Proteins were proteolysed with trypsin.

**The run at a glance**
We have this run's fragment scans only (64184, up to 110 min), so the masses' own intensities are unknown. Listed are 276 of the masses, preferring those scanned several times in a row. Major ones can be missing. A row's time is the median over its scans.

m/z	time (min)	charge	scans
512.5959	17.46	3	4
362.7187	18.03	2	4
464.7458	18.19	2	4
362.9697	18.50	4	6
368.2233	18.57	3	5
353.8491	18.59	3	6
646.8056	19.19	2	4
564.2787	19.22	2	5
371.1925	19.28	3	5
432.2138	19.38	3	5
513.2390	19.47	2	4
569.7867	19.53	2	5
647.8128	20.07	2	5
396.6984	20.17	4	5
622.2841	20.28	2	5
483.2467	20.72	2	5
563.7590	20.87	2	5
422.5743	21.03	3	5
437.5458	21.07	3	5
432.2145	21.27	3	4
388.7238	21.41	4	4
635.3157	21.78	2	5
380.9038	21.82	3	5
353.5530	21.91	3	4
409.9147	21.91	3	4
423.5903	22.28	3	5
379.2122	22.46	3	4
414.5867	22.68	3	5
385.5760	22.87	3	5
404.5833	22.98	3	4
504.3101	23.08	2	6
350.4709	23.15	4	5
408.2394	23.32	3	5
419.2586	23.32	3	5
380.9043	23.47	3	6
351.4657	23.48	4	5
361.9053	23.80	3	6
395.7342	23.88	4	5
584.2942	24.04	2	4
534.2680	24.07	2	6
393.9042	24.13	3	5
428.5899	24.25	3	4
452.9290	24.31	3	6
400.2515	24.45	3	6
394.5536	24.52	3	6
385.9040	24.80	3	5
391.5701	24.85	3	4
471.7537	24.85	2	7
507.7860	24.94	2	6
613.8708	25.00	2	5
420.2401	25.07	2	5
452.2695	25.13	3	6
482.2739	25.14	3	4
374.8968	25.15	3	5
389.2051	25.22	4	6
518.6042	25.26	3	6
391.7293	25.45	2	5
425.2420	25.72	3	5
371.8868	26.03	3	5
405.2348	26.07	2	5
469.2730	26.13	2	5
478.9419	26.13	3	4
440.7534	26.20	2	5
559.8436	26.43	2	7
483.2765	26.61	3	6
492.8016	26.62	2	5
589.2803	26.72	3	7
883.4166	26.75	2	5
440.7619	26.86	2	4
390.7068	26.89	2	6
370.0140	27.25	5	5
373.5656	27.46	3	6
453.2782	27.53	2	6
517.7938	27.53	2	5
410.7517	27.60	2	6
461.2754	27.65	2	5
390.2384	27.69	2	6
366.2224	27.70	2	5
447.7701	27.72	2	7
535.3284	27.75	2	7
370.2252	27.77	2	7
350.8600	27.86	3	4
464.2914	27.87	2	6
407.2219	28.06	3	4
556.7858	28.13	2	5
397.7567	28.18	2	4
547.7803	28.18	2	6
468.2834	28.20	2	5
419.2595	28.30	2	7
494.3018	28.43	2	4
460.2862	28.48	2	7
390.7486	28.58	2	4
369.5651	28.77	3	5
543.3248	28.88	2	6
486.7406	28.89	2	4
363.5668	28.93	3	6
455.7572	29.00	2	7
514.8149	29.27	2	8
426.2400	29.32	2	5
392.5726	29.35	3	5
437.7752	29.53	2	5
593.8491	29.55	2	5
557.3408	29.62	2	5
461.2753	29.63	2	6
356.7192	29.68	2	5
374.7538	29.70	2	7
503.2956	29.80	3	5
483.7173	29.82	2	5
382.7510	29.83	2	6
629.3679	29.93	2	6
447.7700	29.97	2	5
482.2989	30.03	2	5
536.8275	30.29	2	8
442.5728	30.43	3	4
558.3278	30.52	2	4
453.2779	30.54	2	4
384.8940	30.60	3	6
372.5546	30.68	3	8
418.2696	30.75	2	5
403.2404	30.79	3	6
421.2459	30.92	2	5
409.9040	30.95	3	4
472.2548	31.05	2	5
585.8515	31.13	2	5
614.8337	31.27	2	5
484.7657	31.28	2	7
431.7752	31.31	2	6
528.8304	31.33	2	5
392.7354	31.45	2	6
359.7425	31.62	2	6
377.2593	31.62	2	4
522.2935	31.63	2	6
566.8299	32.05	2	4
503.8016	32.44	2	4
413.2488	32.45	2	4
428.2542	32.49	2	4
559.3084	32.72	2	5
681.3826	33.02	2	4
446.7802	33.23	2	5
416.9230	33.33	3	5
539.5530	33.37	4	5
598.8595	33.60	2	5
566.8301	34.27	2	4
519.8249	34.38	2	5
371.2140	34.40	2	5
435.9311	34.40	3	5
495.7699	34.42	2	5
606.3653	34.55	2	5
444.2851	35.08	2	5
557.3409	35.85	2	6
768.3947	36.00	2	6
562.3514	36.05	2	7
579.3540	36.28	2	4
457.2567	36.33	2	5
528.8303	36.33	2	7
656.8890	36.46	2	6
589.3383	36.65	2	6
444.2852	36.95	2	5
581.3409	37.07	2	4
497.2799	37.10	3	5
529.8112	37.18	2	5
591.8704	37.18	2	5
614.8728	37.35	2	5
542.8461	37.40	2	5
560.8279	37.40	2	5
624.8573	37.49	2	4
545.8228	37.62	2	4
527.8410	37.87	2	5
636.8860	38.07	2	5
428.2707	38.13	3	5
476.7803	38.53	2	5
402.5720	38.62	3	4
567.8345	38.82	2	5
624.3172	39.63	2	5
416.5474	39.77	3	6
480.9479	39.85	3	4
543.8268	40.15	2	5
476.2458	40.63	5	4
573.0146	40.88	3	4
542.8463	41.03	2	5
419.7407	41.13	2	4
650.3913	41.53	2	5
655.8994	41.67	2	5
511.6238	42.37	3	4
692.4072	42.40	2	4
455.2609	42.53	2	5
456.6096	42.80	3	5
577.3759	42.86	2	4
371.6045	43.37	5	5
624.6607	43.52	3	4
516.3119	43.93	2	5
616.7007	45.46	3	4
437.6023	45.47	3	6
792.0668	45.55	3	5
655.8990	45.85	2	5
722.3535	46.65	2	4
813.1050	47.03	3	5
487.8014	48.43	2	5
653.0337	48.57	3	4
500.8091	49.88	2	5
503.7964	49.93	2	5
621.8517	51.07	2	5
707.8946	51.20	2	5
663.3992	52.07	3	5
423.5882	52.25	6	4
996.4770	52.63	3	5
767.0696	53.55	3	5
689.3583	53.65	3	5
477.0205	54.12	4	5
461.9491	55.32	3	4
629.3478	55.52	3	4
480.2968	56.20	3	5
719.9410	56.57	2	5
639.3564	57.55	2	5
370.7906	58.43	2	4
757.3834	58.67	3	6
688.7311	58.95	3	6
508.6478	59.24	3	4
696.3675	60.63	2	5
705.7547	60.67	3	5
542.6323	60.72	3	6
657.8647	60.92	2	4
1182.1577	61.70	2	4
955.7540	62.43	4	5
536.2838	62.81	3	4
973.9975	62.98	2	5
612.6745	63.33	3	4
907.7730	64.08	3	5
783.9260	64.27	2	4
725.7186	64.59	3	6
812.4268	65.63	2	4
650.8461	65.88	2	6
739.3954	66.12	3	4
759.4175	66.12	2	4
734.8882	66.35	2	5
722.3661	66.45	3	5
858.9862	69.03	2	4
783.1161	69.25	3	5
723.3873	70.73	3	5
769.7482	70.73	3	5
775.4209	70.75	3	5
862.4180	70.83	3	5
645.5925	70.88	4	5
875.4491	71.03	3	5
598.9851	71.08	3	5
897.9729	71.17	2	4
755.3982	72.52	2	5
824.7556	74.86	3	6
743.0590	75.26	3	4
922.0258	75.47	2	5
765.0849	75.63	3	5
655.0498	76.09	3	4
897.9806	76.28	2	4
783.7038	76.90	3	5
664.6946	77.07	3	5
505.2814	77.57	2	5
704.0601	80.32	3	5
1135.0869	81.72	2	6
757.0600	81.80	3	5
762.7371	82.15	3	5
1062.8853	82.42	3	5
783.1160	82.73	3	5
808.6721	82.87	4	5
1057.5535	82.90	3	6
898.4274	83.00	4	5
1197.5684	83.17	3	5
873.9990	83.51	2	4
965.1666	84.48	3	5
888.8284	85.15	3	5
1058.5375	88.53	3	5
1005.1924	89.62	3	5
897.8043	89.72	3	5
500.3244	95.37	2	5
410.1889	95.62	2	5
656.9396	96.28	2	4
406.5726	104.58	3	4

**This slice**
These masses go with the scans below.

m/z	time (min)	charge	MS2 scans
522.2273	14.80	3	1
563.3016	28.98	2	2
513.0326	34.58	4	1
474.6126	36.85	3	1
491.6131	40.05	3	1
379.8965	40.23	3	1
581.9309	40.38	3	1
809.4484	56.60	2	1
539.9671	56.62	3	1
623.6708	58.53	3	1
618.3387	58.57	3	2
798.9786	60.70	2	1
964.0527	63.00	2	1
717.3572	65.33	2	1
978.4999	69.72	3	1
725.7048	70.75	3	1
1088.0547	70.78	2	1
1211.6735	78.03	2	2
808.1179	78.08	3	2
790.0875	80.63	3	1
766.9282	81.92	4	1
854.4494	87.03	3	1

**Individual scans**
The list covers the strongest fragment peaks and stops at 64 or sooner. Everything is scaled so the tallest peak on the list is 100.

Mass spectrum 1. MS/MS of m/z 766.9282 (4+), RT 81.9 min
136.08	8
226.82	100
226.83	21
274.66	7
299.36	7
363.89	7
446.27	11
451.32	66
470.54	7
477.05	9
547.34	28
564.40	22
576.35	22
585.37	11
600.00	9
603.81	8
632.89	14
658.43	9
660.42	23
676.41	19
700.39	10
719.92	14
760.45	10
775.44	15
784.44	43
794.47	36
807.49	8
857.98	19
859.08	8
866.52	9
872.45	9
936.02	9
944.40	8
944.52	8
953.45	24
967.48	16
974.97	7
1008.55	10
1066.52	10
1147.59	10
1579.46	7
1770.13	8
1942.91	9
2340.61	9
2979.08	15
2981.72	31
Peptide call: (tmtpro)-K(tmtpro)VEADLSSEFTAEELDQLK(tmtpro)
Match probability: 0.99
Could also be: n/a
Annotated peaks:
| m/z | ion |
|---|---|
| 451.32 | y(1) |
| 564.40 | y(2) |
| 807.49 | y(4) |
| 576.35 | b(5)^2+ |
| 632.89 | b(6)^2+ |
| 676.41 | b(7)^2+ |
| 719.92 | b(8)^2+ |
| 784.44 | b(9)^2+ |
| 857.98 | b(10)^2+ |
| 1008.55 | b(13)^2+ |
| 775.44 | b(9)-18^2+ |

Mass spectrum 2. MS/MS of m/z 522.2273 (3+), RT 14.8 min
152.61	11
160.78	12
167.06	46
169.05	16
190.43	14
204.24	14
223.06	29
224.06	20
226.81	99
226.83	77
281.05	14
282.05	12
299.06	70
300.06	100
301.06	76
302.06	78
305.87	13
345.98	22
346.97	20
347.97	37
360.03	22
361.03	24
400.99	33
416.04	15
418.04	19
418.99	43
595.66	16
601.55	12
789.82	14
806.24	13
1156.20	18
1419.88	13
Peptide call: no peptide assigned

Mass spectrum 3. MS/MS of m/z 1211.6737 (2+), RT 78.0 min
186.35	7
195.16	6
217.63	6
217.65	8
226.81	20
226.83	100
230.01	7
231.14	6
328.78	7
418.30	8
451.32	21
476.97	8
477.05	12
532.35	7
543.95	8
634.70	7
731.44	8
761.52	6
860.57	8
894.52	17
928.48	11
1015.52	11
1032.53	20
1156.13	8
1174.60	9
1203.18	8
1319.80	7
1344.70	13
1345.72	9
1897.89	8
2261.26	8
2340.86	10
Peptide call: (tmtpro)-INQAADDAAGLAISENLK(tmtpro)
Match probability: 0.99
Could also be: n/a
Annotated peaks:
| m/z | ion |
|---|---|
| 451.32 | y(1) |
| 894.52 | y(5) |
| 1319.80 | y(10) |
| 418.30 | b(1) |
| 532.35 | b(2) |
| 731.44 | b(4) |
| 1032.53 | b(7) |
| 1174.60 | b(9) |
| 1344.70 | b(11) |

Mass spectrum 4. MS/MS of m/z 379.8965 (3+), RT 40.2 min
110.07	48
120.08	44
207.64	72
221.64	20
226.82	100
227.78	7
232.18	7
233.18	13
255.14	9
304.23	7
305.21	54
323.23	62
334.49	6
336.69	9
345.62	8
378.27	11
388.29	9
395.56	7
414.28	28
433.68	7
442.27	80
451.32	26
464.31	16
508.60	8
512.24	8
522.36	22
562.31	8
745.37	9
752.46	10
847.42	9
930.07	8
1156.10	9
Peptide call: no confident match

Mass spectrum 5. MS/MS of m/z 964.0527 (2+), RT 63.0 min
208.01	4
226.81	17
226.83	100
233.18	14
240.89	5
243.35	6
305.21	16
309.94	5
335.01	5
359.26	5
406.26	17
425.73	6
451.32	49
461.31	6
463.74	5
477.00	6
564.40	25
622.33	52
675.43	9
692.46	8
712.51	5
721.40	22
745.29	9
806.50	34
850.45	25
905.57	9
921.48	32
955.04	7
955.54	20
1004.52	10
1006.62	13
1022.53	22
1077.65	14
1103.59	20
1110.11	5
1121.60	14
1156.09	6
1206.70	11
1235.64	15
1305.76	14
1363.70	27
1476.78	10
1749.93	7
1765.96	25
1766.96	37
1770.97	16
Peptide call: (tmtpro)-TTDVEATVNQIK(tmtpro)
Match probability: 0.99
Could also be: n/a
Annotated peaks:
| m/z | ion |
|---|---|
| 451.32 | y(1) |
| 564.40 | y(2) |
| 692.46 | y(3) |
| 806.50 | y(4) |
| 905.57 | y(5) |
| 1006.62 | y(6) |
| 1077.65 | y(7) |
| 1206.70 | y(8) |
| 1305.76 | y(9) |
| 406.26 | b(1) |
| 622.33 | b(3) |
| 721.40 | b(4) |
| 850.45 | b(5) |
| 921.48 | b(6) |
| 1022.53 | b(7) |
| 1121.60 | b(8) |
| 1235.64 | b(9) |
| 1363.70 | b(10) |
| 1476.78 | b(11) |
| 675.43 | y(3)-17 |
| 1004.52 | b(7)-18 |
| 1103.59 | b(8)-18 |
| 955.04 | p-18^2+ |
| 955.54 | p-17^2+ |
| 305.21 | cleaved tag |

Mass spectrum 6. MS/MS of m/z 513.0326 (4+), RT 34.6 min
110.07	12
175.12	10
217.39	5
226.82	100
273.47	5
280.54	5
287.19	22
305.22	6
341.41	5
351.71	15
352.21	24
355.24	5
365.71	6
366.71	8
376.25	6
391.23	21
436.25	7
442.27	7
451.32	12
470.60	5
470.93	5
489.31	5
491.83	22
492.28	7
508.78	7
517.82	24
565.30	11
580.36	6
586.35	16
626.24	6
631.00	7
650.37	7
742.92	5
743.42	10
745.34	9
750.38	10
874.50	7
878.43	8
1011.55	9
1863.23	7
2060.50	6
Peptide call: (tmtpro)-MEGQQHGEQLK(tmtpro)R
Match probability: 0.99
Could also be: n/a
Annotated peaks:
| m/z | ion |
|---|---|
| 175.12 | y(1) |
| 489.31 | y(5)^2+ |
| 517.82 | y(6)^2+ |
| 586.35 | y(7)^2+ |
| 391.23 | y(7)^3+ |
| 650.37 | y(8)^2+ |
| 742.92 | y(10)^2+ |
| 436.25 | b(1) |
| 565.30 | b(2) |
| 750.38 | b(4) |
| 878.43 | b(5) |
| 508.78 | p-17^4+ |
| 110.07 | imm(H) |
| 305.22 | cleaved tag |

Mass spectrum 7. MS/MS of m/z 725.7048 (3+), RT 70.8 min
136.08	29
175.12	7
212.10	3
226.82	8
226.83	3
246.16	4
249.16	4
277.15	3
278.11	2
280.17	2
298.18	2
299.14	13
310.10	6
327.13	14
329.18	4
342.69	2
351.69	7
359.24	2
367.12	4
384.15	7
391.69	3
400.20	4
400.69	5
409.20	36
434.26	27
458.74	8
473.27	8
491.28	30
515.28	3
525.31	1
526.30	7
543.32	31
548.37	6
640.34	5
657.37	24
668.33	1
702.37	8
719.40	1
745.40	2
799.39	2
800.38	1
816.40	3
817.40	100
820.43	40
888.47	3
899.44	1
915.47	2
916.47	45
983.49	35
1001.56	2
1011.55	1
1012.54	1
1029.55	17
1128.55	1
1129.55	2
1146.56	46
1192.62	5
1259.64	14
Peptide call: (tmtpro)-EGPNDVIYYYNPSIAR
Match probability: 0.99
Could also be: n/a
Annotated peaks:
| m/z | ion |
|---|---|
| 175.12 | y(1) |
| 246.16 | y(2) |
| 359.24 | y(3) |
| 543.32 | y(5) |
| 657.37 | y(6) |
| 820.43 | y(7) |
| 983.49 | y(8) |
| 1146.56 | y(9) |
| 1259.64 | y(10) |
| 434.26 | b(1) |
| 491.28 | b(2) |
| 702.37 | b(4) |
| 817.40 | b(5) |
| 916.47 | b(6) |
| 1029.55 | b(7) |
| 1192.62 | b(8) |
| 525.31 | y(5)-18 |
| 526.30 | y(5)-17 |
| 640.34 | y(6)-17 |
| 1128.55 | y(9)-18 |
| 473.27 | b(2)-18 |
| 799.39 | b(5)-18 |
| 800.38 | b(5)-17 |
| 899.44 | b(6)-17 |
| 888.47 | a(6) |
| 1001.56 | a(7) |
| 212.10 | internal PN |
| 249.16 | internal IY-28 |
| 277.15 | internal IY |
| 278.11 | internal YN |
| 280.17 | internal PSI-18 |
| 298.18 | internal PSI |
| 299.14 | internal YY-28 |
| 327.13 | internal YY |
| 384.15 | internal GPND |
| 136.08 | imm(Y) |

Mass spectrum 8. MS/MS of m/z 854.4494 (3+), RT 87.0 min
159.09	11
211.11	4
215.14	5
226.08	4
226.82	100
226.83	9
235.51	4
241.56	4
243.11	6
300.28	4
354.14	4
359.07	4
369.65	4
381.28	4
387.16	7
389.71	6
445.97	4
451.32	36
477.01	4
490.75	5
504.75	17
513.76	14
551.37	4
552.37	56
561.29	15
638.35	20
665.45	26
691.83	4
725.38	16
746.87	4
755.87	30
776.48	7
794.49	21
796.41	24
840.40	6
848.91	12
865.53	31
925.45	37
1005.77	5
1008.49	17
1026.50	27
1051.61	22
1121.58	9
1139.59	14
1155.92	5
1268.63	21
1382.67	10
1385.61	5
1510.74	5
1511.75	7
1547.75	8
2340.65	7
Peptide call: (tmtpro)-EGFSAETLENQWAELTK(tmtpro)
Match probability: 0.99
Could also be: n/a
Annotated peaks:
| m/z | ion |
|---|---|
| 451.32 | y(1) |
| 552.37 | y(2) |
| 665.45 | y(3) |
| 794.49 | y(4) |
| 865.53 | y(5) |
| 1051.61 | y(6) |
| 638.35 | b(3) |
| 725.38 | b(4) |
| 796.41 | b(5) |
| 925.45 | b(6) |
| 1026.50 | b(7) |
| 1139.59 | b(8) |
| 1268.63 | b(9) |
| 1382.67 | b(10) |
| 1510.74 | b(11) |
| 776.48 | y(4)-18 |
| 1008.49 | b(7)-18 |
| 1121.58 | b(8)-18 |
| 215.14 | internal TL |
| 243.11 | internal NQ |
| 387.16 | internal WAE |
| 159.09 | imm(W) |
| 1511.75 | b(11) 13C |

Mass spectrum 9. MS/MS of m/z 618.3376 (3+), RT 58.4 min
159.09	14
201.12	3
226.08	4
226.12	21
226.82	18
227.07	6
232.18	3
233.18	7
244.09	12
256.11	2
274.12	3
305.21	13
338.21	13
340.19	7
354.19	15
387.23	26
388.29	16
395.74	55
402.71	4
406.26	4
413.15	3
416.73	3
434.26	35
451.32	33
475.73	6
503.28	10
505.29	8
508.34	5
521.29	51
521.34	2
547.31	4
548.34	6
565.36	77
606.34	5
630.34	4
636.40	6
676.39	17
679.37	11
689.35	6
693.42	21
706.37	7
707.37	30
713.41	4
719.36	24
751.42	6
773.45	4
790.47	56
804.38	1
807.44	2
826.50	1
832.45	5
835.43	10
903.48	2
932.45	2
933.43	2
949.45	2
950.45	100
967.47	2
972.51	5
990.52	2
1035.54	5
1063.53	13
Peptide call: (tmtpro)-ESWQDLPQNK(tmtpro)
Match probability: 0.99
Could also be: n/a
Annotated peaks:
| m/z | ion |
|---|---|
| 451.32 | y(1) |
| 565.36 | y(2) |
| 693.42 | y(3) |
| 790.47 | y(4) |
| 395.74 | y(4)^2+ |
| 434.26 | b(1) |
| 521.29 | b(2) |
| 707.37 | b(3) |
| 835.43 | b(4) |
| 950.45 | b(5) |
| 1063.53 | b(6) |
| 548.34 | y(2)-17 |
| 676.39 | y(3)-17 |
| 773.45 | y(4)-17 |
| 387.23 | y(4)-17^2+ |
| 503.28 | b(2)-18 |
| 689.35 | b(3)-18 |
| 932.45 | b(5)-18 |
| 933.43 | b(5)-17 |
| 406.26 | a(1) |
| 679.37 | a(3) |
| 1035.54 | a(6) |
| 226.12 | internal PQ |
| 244.09 | internal QD |
| 256.11 | internal SW-18 |
| 274.12 | internal SW |
| 159.09 | imm(W) |
| 305.21 | cleaved tag |

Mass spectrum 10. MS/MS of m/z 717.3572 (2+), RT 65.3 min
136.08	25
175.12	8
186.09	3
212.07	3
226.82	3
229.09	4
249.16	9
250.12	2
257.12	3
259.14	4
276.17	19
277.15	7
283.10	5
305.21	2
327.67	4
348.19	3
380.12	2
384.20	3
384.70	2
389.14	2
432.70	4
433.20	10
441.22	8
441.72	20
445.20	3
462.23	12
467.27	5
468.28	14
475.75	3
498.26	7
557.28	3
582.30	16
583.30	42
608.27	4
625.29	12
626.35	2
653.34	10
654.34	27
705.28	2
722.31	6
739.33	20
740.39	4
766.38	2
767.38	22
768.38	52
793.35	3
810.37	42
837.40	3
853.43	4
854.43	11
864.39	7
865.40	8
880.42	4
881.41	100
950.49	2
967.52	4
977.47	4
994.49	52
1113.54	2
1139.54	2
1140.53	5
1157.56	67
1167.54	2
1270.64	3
Peptide call: unidentified
Some peaks fit a peptide that may have been co-isolated: (tmtpro)-YDANNIYLAANYGETR, 3+, precursor 718.03. Ions: y(1) 175.12, y(2) 276.17, y(4) 462.23, b(2) 583.30, y(5) 625.29, b(3) 654.34, y(6) 739.33, b(4) 768.38, y(7) 810.37, y(8) 881.41, y(9) 994.49, y(10) 1157.56, y(11) 1270.64

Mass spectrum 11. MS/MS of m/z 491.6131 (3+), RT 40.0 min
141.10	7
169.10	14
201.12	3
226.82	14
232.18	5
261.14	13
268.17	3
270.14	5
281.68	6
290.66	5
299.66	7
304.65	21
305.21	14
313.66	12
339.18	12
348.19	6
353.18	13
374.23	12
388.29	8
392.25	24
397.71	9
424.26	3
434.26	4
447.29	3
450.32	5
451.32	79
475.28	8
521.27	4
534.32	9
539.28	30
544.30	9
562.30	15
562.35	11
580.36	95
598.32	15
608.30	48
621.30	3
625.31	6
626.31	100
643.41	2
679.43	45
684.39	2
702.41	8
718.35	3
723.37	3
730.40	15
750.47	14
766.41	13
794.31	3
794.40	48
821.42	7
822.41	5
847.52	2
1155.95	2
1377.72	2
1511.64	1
Peptide call: (tmtpro)-SM(ox)SPAVEK(tmtpro)
Match probability: 0.99
Could also be: n/a
Annotated peaks:
| m/z | ion |
|---|---|
| 451.32 | y(1) |
| 580.36 | y(2) |
| 679.43 | y(3) |
| 750.47 | y(4) |
| 847.52 | y(5) |
| 424.26 | y(5)^2+ |
| 392.25 | b(1) |
| 539.28 | b(2) |
| 626.31 | b(3) |
| 723.37 | b(4) |
| 794.40 | b(5) |
| 562.35 | y(2)-18 |
| 281.68 | y(2)-18^2+ |
| 475.28 | b(2)-64 |
| 521.27 | b(2)-18 |
| 608.30 | b(3)-18 |
| 730.40 | b(5)-64 |
| 598.32 | a(3) |
| 766.41 | a(5) |
| 141.10 | internal PA-28 |
| 169.10 | internal PA |
| 268.17 | internal PAV |
| 305.21 | cleaved tag |

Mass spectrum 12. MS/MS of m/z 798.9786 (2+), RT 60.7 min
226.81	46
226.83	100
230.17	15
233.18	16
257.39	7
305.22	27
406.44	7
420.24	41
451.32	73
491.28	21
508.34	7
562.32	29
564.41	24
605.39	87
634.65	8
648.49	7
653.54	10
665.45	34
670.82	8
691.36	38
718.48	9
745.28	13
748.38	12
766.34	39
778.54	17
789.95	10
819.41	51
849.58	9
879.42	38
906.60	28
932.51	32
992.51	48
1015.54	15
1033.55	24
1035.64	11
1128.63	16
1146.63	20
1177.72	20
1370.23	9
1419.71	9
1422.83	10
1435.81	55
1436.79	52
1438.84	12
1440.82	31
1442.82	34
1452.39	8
Peptide call: (tmtpro)-DAAEGALTIK(tmtpro)
Match probability: 0.99
Could also be: n/a
Annotated peaks:
| m/z | ion |
|---|---|
| 451.32 | y(1) |
| 564.41 | y(2) |
| 665.45 | y(3) |
| 778.54 | y(4) |
| 849.58 | y(5) |
| 906.60 | y(6) |
| 1035.64 | y(7) |
| 1177.72 | y(9) |
| 420.24 | b(1) |
| 491.28 | b(2) |
| 562.32 | b(3) |
| 691.36 | b(4) |
| 748.38 | b(5) |
| 819.41 | b(6) |
| 932.51 | b(7) |
| 1033.55 | b(8) |
| 1146.63 | b(9) |
| 1015.54 | b(8)-18 |
| 1128.63 | b(9)-18 |
| 305.22 | cleaved tag |

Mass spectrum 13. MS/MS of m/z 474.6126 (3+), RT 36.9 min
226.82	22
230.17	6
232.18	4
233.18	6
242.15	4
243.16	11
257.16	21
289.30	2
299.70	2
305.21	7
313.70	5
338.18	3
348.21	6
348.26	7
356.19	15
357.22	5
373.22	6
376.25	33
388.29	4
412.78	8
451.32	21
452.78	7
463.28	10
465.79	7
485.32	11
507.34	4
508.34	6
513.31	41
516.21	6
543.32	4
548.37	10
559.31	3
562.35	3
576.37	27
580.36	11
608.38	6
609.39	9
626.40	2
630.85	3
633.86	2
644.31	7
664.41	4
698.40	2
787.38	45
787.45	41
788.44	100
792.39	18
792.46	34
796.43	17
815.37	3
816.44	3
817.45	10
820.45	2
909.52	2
Peptide call: (tmtpro)-AHLSEEK(tmtpro)
Match probability: 0.99
Could also be: n/a
Annotated peaks:
| m/z | ion |
|---|---|
| 451.32 | y(1) |
| 580.36 | y(2) |
| 796.43 | y(4) |
| 909.52 | y(5) |
| 376.25 | b(1) |
| 513.31 | b(2) |
| 257.16 | b(2)^2+ |
| 626.40 | b(3) |
| 313.70 | b(3)^2+ |
| 357.22 | b(4)^2+ |
| 562.35 | y(2)-18 |
| 608.38 | b(3)-18 |
| 348.21 | b(4)-18^2+ |
| 348.26 | a(1) |
| 485.32 | a(2) |
| 338.18 | internal HLS |
| 305.21 | cleaved tag |

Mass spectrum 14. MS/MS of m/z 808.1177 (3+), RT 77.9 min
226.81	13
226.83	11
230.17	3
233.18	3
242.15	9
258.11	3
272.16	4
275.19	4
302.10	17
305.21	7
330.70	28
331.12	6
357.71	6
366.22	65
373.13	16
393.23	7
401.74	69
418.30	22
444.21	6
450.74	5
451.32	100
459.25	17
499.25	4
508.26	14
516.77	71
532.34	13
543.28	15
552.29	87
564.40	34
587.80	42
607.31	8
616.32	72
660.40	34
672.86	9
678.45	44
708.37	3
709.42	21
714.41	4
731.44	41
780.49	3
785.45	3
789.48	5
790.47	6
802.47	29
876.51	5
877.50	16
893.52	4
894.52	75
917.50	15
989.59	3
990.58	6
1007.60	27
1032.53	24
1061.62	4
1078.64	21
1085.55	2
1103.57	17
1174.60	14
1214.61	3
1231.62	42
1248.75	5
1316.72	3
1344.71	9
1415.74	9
The same neutral mass as scan 3, at another charge and at about the same time. Shared peaks include that scan's b(1), b(2), b(4), b(7), b(9), b(11), y(1) and y(5).
Peptide call: (tmtpro)-INQAADDAAGLAISENLK(tmtpro)
Match probability: 0.99
Could also be: n/a
Annotated peaks:
| m/z | ion |
|---|---|
| 451.32 | y(1) |
| 564.40 | y(2) |
| 678.45 | y(3) |
| 894.52 | y(5) |
| 1007.60 | y(6) |
| 1078.64 | y(7) |
| 1248.75 | y(9) |
| 418.30 | b(1) |
| 532.34 | b(2) |
| 660.40 | b(3) |
| 731.44 | b(4) |
| 802.47 | b(5) |
| 917.50 | b(6) |
| 1032.53 | b(7) |
| 1103.57 | b(8) |
| 1174.60 | b(9) |
| 1231.62 | b(10) |
| 1344.71 | b(11) |
| 1415.74 | b(12) |
| 789.48 | y(4)-18 |
| 790.47 | y(4)-17 |
| 876.51 | y(5)-18 |
| 877.50 | y(5)-17 |
| 989.59 | y(6)-18 |
| 990.58 | y(6)-17 |
| 1061.62 | y(7)-17 |
| 714.41 | b(4)-17 |
| 785.45 | b(5)-17 |
| 1085.55 | b(8)-18 |
| 1214.61 | b(10)-17 |
| 1316.72 | a(11) |
| 242.15 | internal AGL |
| 258.11 | internal AAD |
| 272.16 | internal AIS |
| 302.10 | internal ADD |
| 331.12 | internal SEN |
| 373.13 | internal AADD |
| 444.21 | internal ISEN |
| 305.21 | cleaved tag |

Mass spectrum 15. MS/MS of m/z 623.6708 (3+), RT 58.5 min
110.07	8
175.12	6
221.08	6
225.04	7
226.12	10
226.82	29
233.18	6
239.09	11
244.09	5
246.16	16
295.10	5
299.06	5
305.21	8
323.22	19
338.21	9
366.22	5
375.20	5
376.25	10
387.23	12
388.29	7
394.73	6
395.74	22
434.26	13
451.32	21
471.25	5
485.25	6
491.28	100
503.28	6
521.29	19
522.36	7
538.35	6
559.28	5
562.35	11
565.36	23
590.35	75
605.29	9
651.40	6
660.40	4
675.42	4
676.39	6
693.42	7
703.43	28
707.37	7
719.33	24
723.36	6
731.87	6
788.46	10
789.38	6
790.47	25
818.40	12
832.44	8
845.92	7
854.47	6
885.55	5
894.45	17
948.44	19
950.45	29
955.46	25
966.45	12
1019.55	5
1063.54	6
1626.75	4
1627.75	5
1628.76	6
Compared with scan 9, this peptide measures about 16.00 Da heavier. Shared peaks include scan 9's b(1), b(2), y(1), y(2), y(3), y(4) and y(4)^2+. Moved by the same mass: scan 9's b(3) to 723.36, b(5) to 966.45.
Peptide call: (tmtpro)-ESW(ox)QDLPQNK(tmtpro)
Match probability: 0.70
Could also be: n/a
Annotated peaks:
| m/z | ion |
|---|---|
| 451.32 | y(1) |
| 565.36 | y(2) |
| 693.42 | y(3) |
| 790.47 | y(4) |
| 395.74 | y(4)^2+ |
| 434.26 | b(1) |
| 521.29 | b(2) |
| 723.36 | b(3) |
| 966.45 | b(5) |
| 676.39 | y(3)-17 |
| 387.23 | y(4)-17^2+ |
| 503.28 | b(2)-18 |
| 948.44 | b(5)-18 |
| 305.21 | cleaved tag |

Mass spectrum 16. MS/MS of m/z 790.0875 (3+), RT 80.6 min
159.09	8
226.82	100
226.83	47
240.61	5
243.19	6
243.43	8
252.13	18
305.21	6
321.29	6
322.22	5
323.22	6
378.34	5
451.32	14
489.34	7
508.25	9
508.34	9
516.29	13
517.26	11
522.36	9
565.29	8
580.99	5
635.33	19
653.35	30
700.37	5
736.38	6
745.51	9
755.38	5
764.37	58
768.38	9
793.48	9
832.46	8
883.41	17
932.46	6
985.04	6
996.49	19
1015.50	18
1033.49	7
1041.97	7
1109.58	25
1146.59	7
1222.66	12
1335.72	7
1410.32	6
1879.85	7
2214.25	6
Peptide call: (tmtpro)-SNQ(deam)EPATILLIDDHPMLR
Match probability: 0.55
Could also be: (tmtpro)-SN(deam)QEPATILLIDDHPMLR (confidence 0.40)
These differ only in where the modification sits.
Annotated peaks (best match):
| m/z | ion |
|---|---|
| 516.29 | y(4) |
| 653.35 | y(5) |
| 768.38 | y(6) |
| 883.41 | y(7) |
| 996.49 | y(8) |
| 1109.58 | y(9) |
| 1222.66 | y(10) |
| 635.33 | b(3) |
| 764.37 | b(4) |
| 932.46 | b(6) |
| 1146.59 | b(8) |
| 1015.50 | b(7)-18 |
| 736.38 | a(4) |
| 305.21 | cleaved tag |

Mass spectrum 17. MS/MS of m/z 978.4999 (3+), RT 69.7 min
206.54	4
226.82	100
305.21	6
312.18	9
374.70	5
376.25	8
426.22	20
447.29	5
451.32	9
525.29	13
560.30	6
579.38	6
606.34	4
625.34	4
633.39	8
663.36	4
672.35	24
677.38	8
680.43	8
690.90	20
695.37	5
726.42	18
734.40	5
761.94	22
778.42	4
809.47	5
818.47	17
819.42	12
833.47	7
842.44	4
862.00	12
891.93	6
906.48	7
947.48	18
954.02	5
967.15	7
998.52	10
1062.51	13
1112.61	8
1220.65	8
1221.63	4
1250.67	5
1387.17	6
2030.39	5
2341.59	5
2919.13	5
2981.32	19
Peptide call: (tmtpro)-DFQFVGIHSNSDETLEETQK(tmtpro) selected as M+1
Match probability: 0.90
Could also be: n/a
Annotated peaks:
| m/z | ion |
|---|---|
| 451.32 | y(1) |
| 579.38 | y(2) |
| 680.43 | y(3) |
| 809.47 | y(4) |
| 695.37 | b(3) |
| 842.44 | b(4) |
| 998.52 | b(6) |
| 1062.51 | b(16)^2+ |
| 305.21 | cleaved tag |

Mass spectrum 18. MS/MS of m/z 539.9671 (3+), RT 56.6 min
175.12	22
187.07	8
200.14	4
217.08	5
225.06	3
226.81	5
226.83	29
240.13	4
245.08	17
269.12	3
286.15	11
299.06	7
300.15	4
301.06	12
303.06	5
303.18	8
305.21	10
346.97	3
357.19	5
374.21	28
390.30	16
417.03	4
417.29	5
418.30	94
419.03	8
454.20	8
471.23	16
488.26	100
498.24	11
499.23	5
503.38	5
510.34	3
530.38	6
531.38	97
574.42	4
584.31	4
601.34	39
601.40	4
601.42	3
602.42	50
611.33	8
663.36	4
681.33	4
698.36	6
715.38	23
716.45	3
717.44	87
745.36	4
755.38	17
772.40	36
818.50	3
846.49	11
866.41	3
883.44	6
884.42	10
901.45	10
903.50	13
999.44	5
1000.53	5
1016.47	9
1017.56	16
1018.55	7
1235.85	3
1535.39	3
Peptide call: (tmtpro)-LLADEGNINAQR
Match probability: 0.99
Could also be: n/a
Annotated peaks:
| m/z | ion |
|---|---|
| 175.12 | y(1) |
| 303.18 | y(2) |
| 374.21 | y(3) |
| 488.26 | y(4) |
| 601.34 | y(5) |
| 715.38 | y(6) |
| 772.40 | y(7) |
| 901.45 | y(8) |
| 1016.47 | y(9) |
| 418.30 | b(1) |
| 531.38 | b(2) |
| 602.42 | b(3) |
| 717.44 | b(4) |
| 846.49 | b(5) |
| 903.50 | b(6) |
| 1017.56 | b(7) |
| 286.15 | y(2)-17 |
| 357.19 | y(3)-17 |
| 471.23 | y(4)-17 |
| 584.31 | y(5)-17 |
| 698.36 | y(6)-17 |
| 755.38 | y(7)-17 |
| 883.44 | y(8)-18 |
| 884.42 | y(8)-17 |
| 999.44 | y(9)-17 |
| 1000.53 | b(7)-17 |
| 390.30 | a(1) |
| 503.38 | a(2) |
| 574.42 | a(3) |
| 818.50 | a(5) |
| 187.07 | internal AD |
| 217.08 | internal DE-28 |
| 245.08 | internal DE |
| 300.15 | internal LAD |
| 305.21 | cleaved tag |

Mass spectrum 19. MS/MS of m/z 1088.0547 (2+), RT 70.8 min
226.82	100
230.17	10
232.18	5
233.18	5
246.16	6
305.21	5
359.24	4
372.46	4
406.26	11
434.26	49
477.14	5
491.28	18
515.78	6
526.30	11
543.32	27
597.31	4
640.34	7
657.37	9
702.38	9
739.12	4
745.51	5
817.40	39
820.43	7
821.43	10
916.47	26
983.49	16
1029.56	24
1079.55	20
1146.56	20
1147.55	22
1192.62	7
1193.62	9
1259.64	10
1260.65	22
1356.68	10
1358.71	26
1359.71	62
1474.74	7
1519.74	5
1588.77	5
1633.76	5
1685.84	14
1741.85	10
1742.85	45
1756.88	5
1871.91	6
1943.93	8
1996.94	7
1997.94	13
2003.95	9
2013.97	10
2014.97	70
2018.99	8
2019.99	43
Same neutral mass as scan 7, in a different charge state and at about the same time. The peaks in common include scan 7's y(2), y(3), y(5), y(6), y(7), y(8), y(9) and y(10).
Peptide call: (tmtpro)-EGPNDVIYYYNPSIAR
Match probability: 0.99
Could also be: n/a
Annotated peaks:
| m/z | ion |
|---|---|
| 246.16 | y(2) |
| 359.24 | y(3) |
| 543.32 | y(5) |
| 657.37 | y(6) |
| 820.43 | y(7) |
| 983.49 | y(8) |
| 1146.56 | y(9) |
| 1259.64 | y(10) |
| 1358.71 | y(11) |
| 1741.85 | y(15) |
| 434.26 | b(1) |
| 491.28 | b(2) |
| 817.40 | b(5) |
| 916.47 | b(6) |
| 1029.56 | b(7) |
| 1192.62 | b(8) |
| 526.30 | y(5)-17 |
| 640.34 | y(6)-17 |
| 406.26 | a(1) |
| 1079.55 | p-17^2+ |
| 305.21 | cleaved tag |
| 1193.62 | b(8) 13C |

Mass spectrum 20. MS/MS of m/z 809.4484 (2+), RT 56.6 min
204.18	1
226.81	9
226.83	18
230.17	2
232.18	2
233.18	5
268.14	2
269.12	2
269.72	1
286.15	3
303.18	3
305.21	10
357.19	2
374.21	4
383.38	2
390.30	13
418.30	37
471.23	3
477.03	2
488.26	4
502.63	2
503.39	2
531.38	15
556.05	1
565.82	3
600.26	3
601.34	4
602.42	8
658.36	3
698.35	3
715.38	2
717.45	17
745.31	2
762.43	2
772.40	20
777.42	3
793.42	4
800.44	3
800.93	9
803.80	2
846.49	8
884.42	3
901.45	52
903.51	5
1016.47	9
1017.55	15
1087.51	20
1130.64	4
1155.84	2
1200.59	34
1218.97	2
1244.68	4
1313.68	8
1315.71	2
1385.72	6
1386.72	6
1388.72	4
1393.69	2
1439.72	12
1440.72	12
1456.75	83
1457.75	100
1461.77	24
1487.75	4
Same neutral mass as scan 18, at another charge and at about the same time. Shared peaks include that scan's y(2), y(3), y(4), y(5), y(6), y(7), y(8) and y(9).
Peptide call: (tmtpro)-LLADEGNINAQR
Match probability: 0.99
Could also be: n/a
Annotated peaks:
| m/z | ion |
|---|---|
| 303.18 | y(2) |
| 374.21 | y(3) |
| 488.26 | y(4) |
| 601.34 | y(5) |
| 715.38 | y(6) |
| 772.40 | y(7) |
| 901.45 | y(8) |
| 1016.47 | y(9) |
| 1087.51 | y(10) |
| 1200.59 | y(11) |
| 418.30 | b(1) |
| 531.38 | b(2) |
| 602.42 | b(3) |
| 717.45 | b(4) |
| 846.49 | b(5) |
| 903.51 | b(6) |
| 1017.55 | b(7) |
| 1130.64 | b(8) |
| 1244.68 | b(9) |
| 1315.71 | b(10) |
| 286.15 | y(2)-17 |
| 357.19 | y(3)-17 |
| 471.23 | y(4)-17 |
| 698.35 | y(6)-17 |
| 884.42 | y(8)-17 |
| 390.30 | a(1) |
| 503.39 | a(2) |
| 800.44 | p-18^2+ |
| 800.93 | p-17^2+ |
| 305.21 | cleaved tag |

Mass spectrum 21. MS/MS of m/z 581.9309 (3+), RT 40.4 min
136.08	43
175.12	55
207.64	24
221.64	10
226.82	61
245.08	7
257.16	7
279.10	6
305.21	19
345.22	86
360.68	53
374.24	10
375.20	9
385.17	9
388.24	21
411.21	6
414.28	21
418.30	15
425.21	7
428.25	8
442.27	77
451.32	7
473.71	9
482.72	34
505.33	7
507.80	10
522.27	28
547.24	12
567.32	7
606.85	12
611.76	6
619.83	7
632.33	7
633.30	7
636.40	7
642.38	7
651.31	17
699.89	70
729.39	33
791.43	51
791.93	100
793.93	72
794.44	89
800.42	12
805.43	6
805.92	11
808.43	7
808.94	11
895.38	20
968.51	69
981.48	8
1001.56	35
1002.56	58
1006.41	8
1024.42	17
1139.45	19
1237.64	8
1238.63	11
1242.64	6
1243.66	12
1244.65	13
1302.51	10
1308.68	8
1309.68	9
Peptide call: (tmtpro)-HYDEDEEFAER
Match probability: 0.99
Could also be: n/a
Annotated peaks:
| m/z | ion |
|---|---|
| 175.12 | y(1) |
| 375.20 | y(3) |
| 522.27 | y(4) |
| 651.31 | y(5) |
| 895.38 | y(7) |
| 1024.42 | y(8) |
| 1139.45 | y(9) |
| 1302.51 | y(10) |
| 442.27 | b(1) |
| 221.64 | b(1)^2+ |
| 360.68 | b(3)^2+ |
| 425.21 | b(4)^2+ |
| 482.72 | b(5)^2+ |
| 547.24 | b(6)^2+ |
| 611.76 | b(7)^2+ |
| 633.30 | y(5)-18 |
| 1006.41 | y(8)-18 |
| 473.71 | b(5)-18^2+ |
| 414.28 | a(1) |
| 136.08 | imm(Y) |
| 305.21 | cleaved tag |
Probably co-isolated: (tmtpro)-ISNRPAAPTADAVR, 3+, precursor 581.66. Ions: y(3) 345.22, b(2) 505.33, y(6) 632.33, y(7) 729.39, y(8) 800.42, y(10) 968.51

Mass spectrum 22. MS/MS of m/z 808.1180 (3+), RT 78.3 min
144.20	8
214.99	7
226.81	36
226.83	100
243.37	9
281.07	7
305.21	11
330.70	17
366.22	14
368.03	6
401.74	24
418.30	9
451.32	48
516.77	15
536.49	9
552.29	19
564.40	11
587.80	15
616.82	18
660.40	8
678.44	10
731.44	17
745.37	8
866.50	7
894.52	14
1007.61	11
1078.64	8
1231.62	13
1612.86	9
Same neutral mass as scan 3, at another charge and at about the same time. Shared peaks include that scan's b(1), b(4), y(1) and y(5).
Peptide call: (tmtpro)-INQAADDAAGLAISENLK(tmtpro)
Match probability: 0.99
Could also be: n/a
Annotated peaks:
| m/z | ion |
|---|---|
| 451.32 | y(1) |
| 564.40 | y(2) |
| 678.44 | y(3) |
| 894.52 | y(5) |
| 1007.61 | y(6) |
| 1078.64 | y(7) |
| 418.30 | b(1) |
| 660.40 | b(3) |
| 731.44 | b(4) |
| 1231.62 | b(10) |
| 305.21 | cleaved tag |

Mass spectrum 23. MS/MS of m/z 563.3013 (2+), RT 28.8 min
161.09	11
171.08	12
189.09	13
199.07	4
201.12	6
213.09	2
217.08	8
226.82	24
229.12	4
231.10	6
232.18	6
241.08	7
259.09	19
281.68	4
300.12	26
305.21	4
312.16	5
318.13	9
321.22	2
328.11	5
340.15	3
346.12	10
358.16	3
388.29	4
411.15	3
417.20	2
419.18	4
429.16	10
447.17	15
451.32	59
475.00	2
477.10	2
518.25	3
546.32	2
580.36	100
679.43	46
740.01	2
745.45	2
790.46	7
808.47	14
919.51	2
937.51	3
Peptide call: TSEEVEK(tmtpro)
Match probability: 0.99
Could also be: n/a
Annotated peaks:
| m/z | ion |
|---|---|
| 451.32 | y(1) |
| 580.36 | y(2) |
| 679.43 | y(3) |
| 808.47 | y(4) |
| 937.51 | y(5) |
| 189.09 | b(2) |
| 318.13 | b(3) |
| 447.17 | b(4) |
| 790.46 | y(4)-18 |
| 919.51 | y(5)-18 |
| 171.08 | b(2)-18 |
| 300.12 | b(3)-18 |
| 429.16 | b(4)-18 |
| 161.09 | a(2) |
| 419.18 | a(4) |
| 199.07 | internal SE-18 |
| 201.12 | internal EV-28 |
| 217.08 | internal SE |
| 229.12 | internal EV |
| 231.10 | internal EE-28 |
| 241.08 | internal EE-18 |
| 259.09 | internal EE |
| 328.11 | internal SEE-18 |
| 340.15 | internal EEV-18 |
| 346.12 | internal SEE |
| 358.16 | internal EEV |
| 305.21 | cleaved tag |

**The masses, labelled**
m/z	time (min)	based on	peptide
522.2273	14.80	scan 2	unknown
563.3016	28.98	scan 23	TSEEVEK(tmtpro)
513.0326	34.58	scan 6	(tmtpro)-MEGQQHGEQLK(tmtpro)R
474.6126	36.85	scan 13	(tmtpro)-AHLSEEK(tmtpro)
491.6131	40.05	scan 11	(tmtpro)-SM(ox)SPAVEK(tmtpro)
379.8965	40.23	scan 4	unknown
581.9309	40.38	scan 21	(tmtpro)-HYDEDEEFAER
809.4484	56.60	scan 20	(tmtpro)-LLADEGNINAQR
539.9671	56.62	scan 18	(tmtpro)-LLADEGNINAQR
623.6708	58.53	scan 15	(tmtpro)-ESW(ox)QDLPQNK(tmtpro) (uncertain)
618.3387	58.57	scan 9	(tmtpro)-ESWQDLPQNK(tmtpro)
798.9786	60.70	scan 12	(tmtpro)-DAAEGALTIK(tmtpro)
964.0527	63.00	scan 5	(tmtpro)-TTDVEATVNQIK(tmtpro)
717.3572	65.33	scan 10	unknown
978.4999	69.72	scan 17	(tmtpro)-DFQFVGIHSNSDETLEETQK(tmtpro) selected as M+1
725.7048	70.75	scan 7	(tmtpro)-EGPNDVIYYYNPSIAR
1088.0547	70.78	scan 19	(tmtpro)-EGPNDVIYYYNPSIAR
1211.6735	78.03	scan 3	(tmtpro)-INQAADDAAGLAISENLK(tmtpro)
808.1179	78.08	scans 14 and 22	(tmtpro)-INQAADDAAGLAISENLK(tmtpro)
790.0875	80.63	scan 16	(tmtpro)-SNQ(deam)EPATILLIDDHPMLR (site uncertain)
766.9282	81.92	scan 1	(tmtpro)-K(tmtpro)VEADLSSEFTAEELDQLK(tmtpro)
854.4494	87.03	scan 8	(tmtpro)-EGFSAETLENQWAELTK(tmtpro)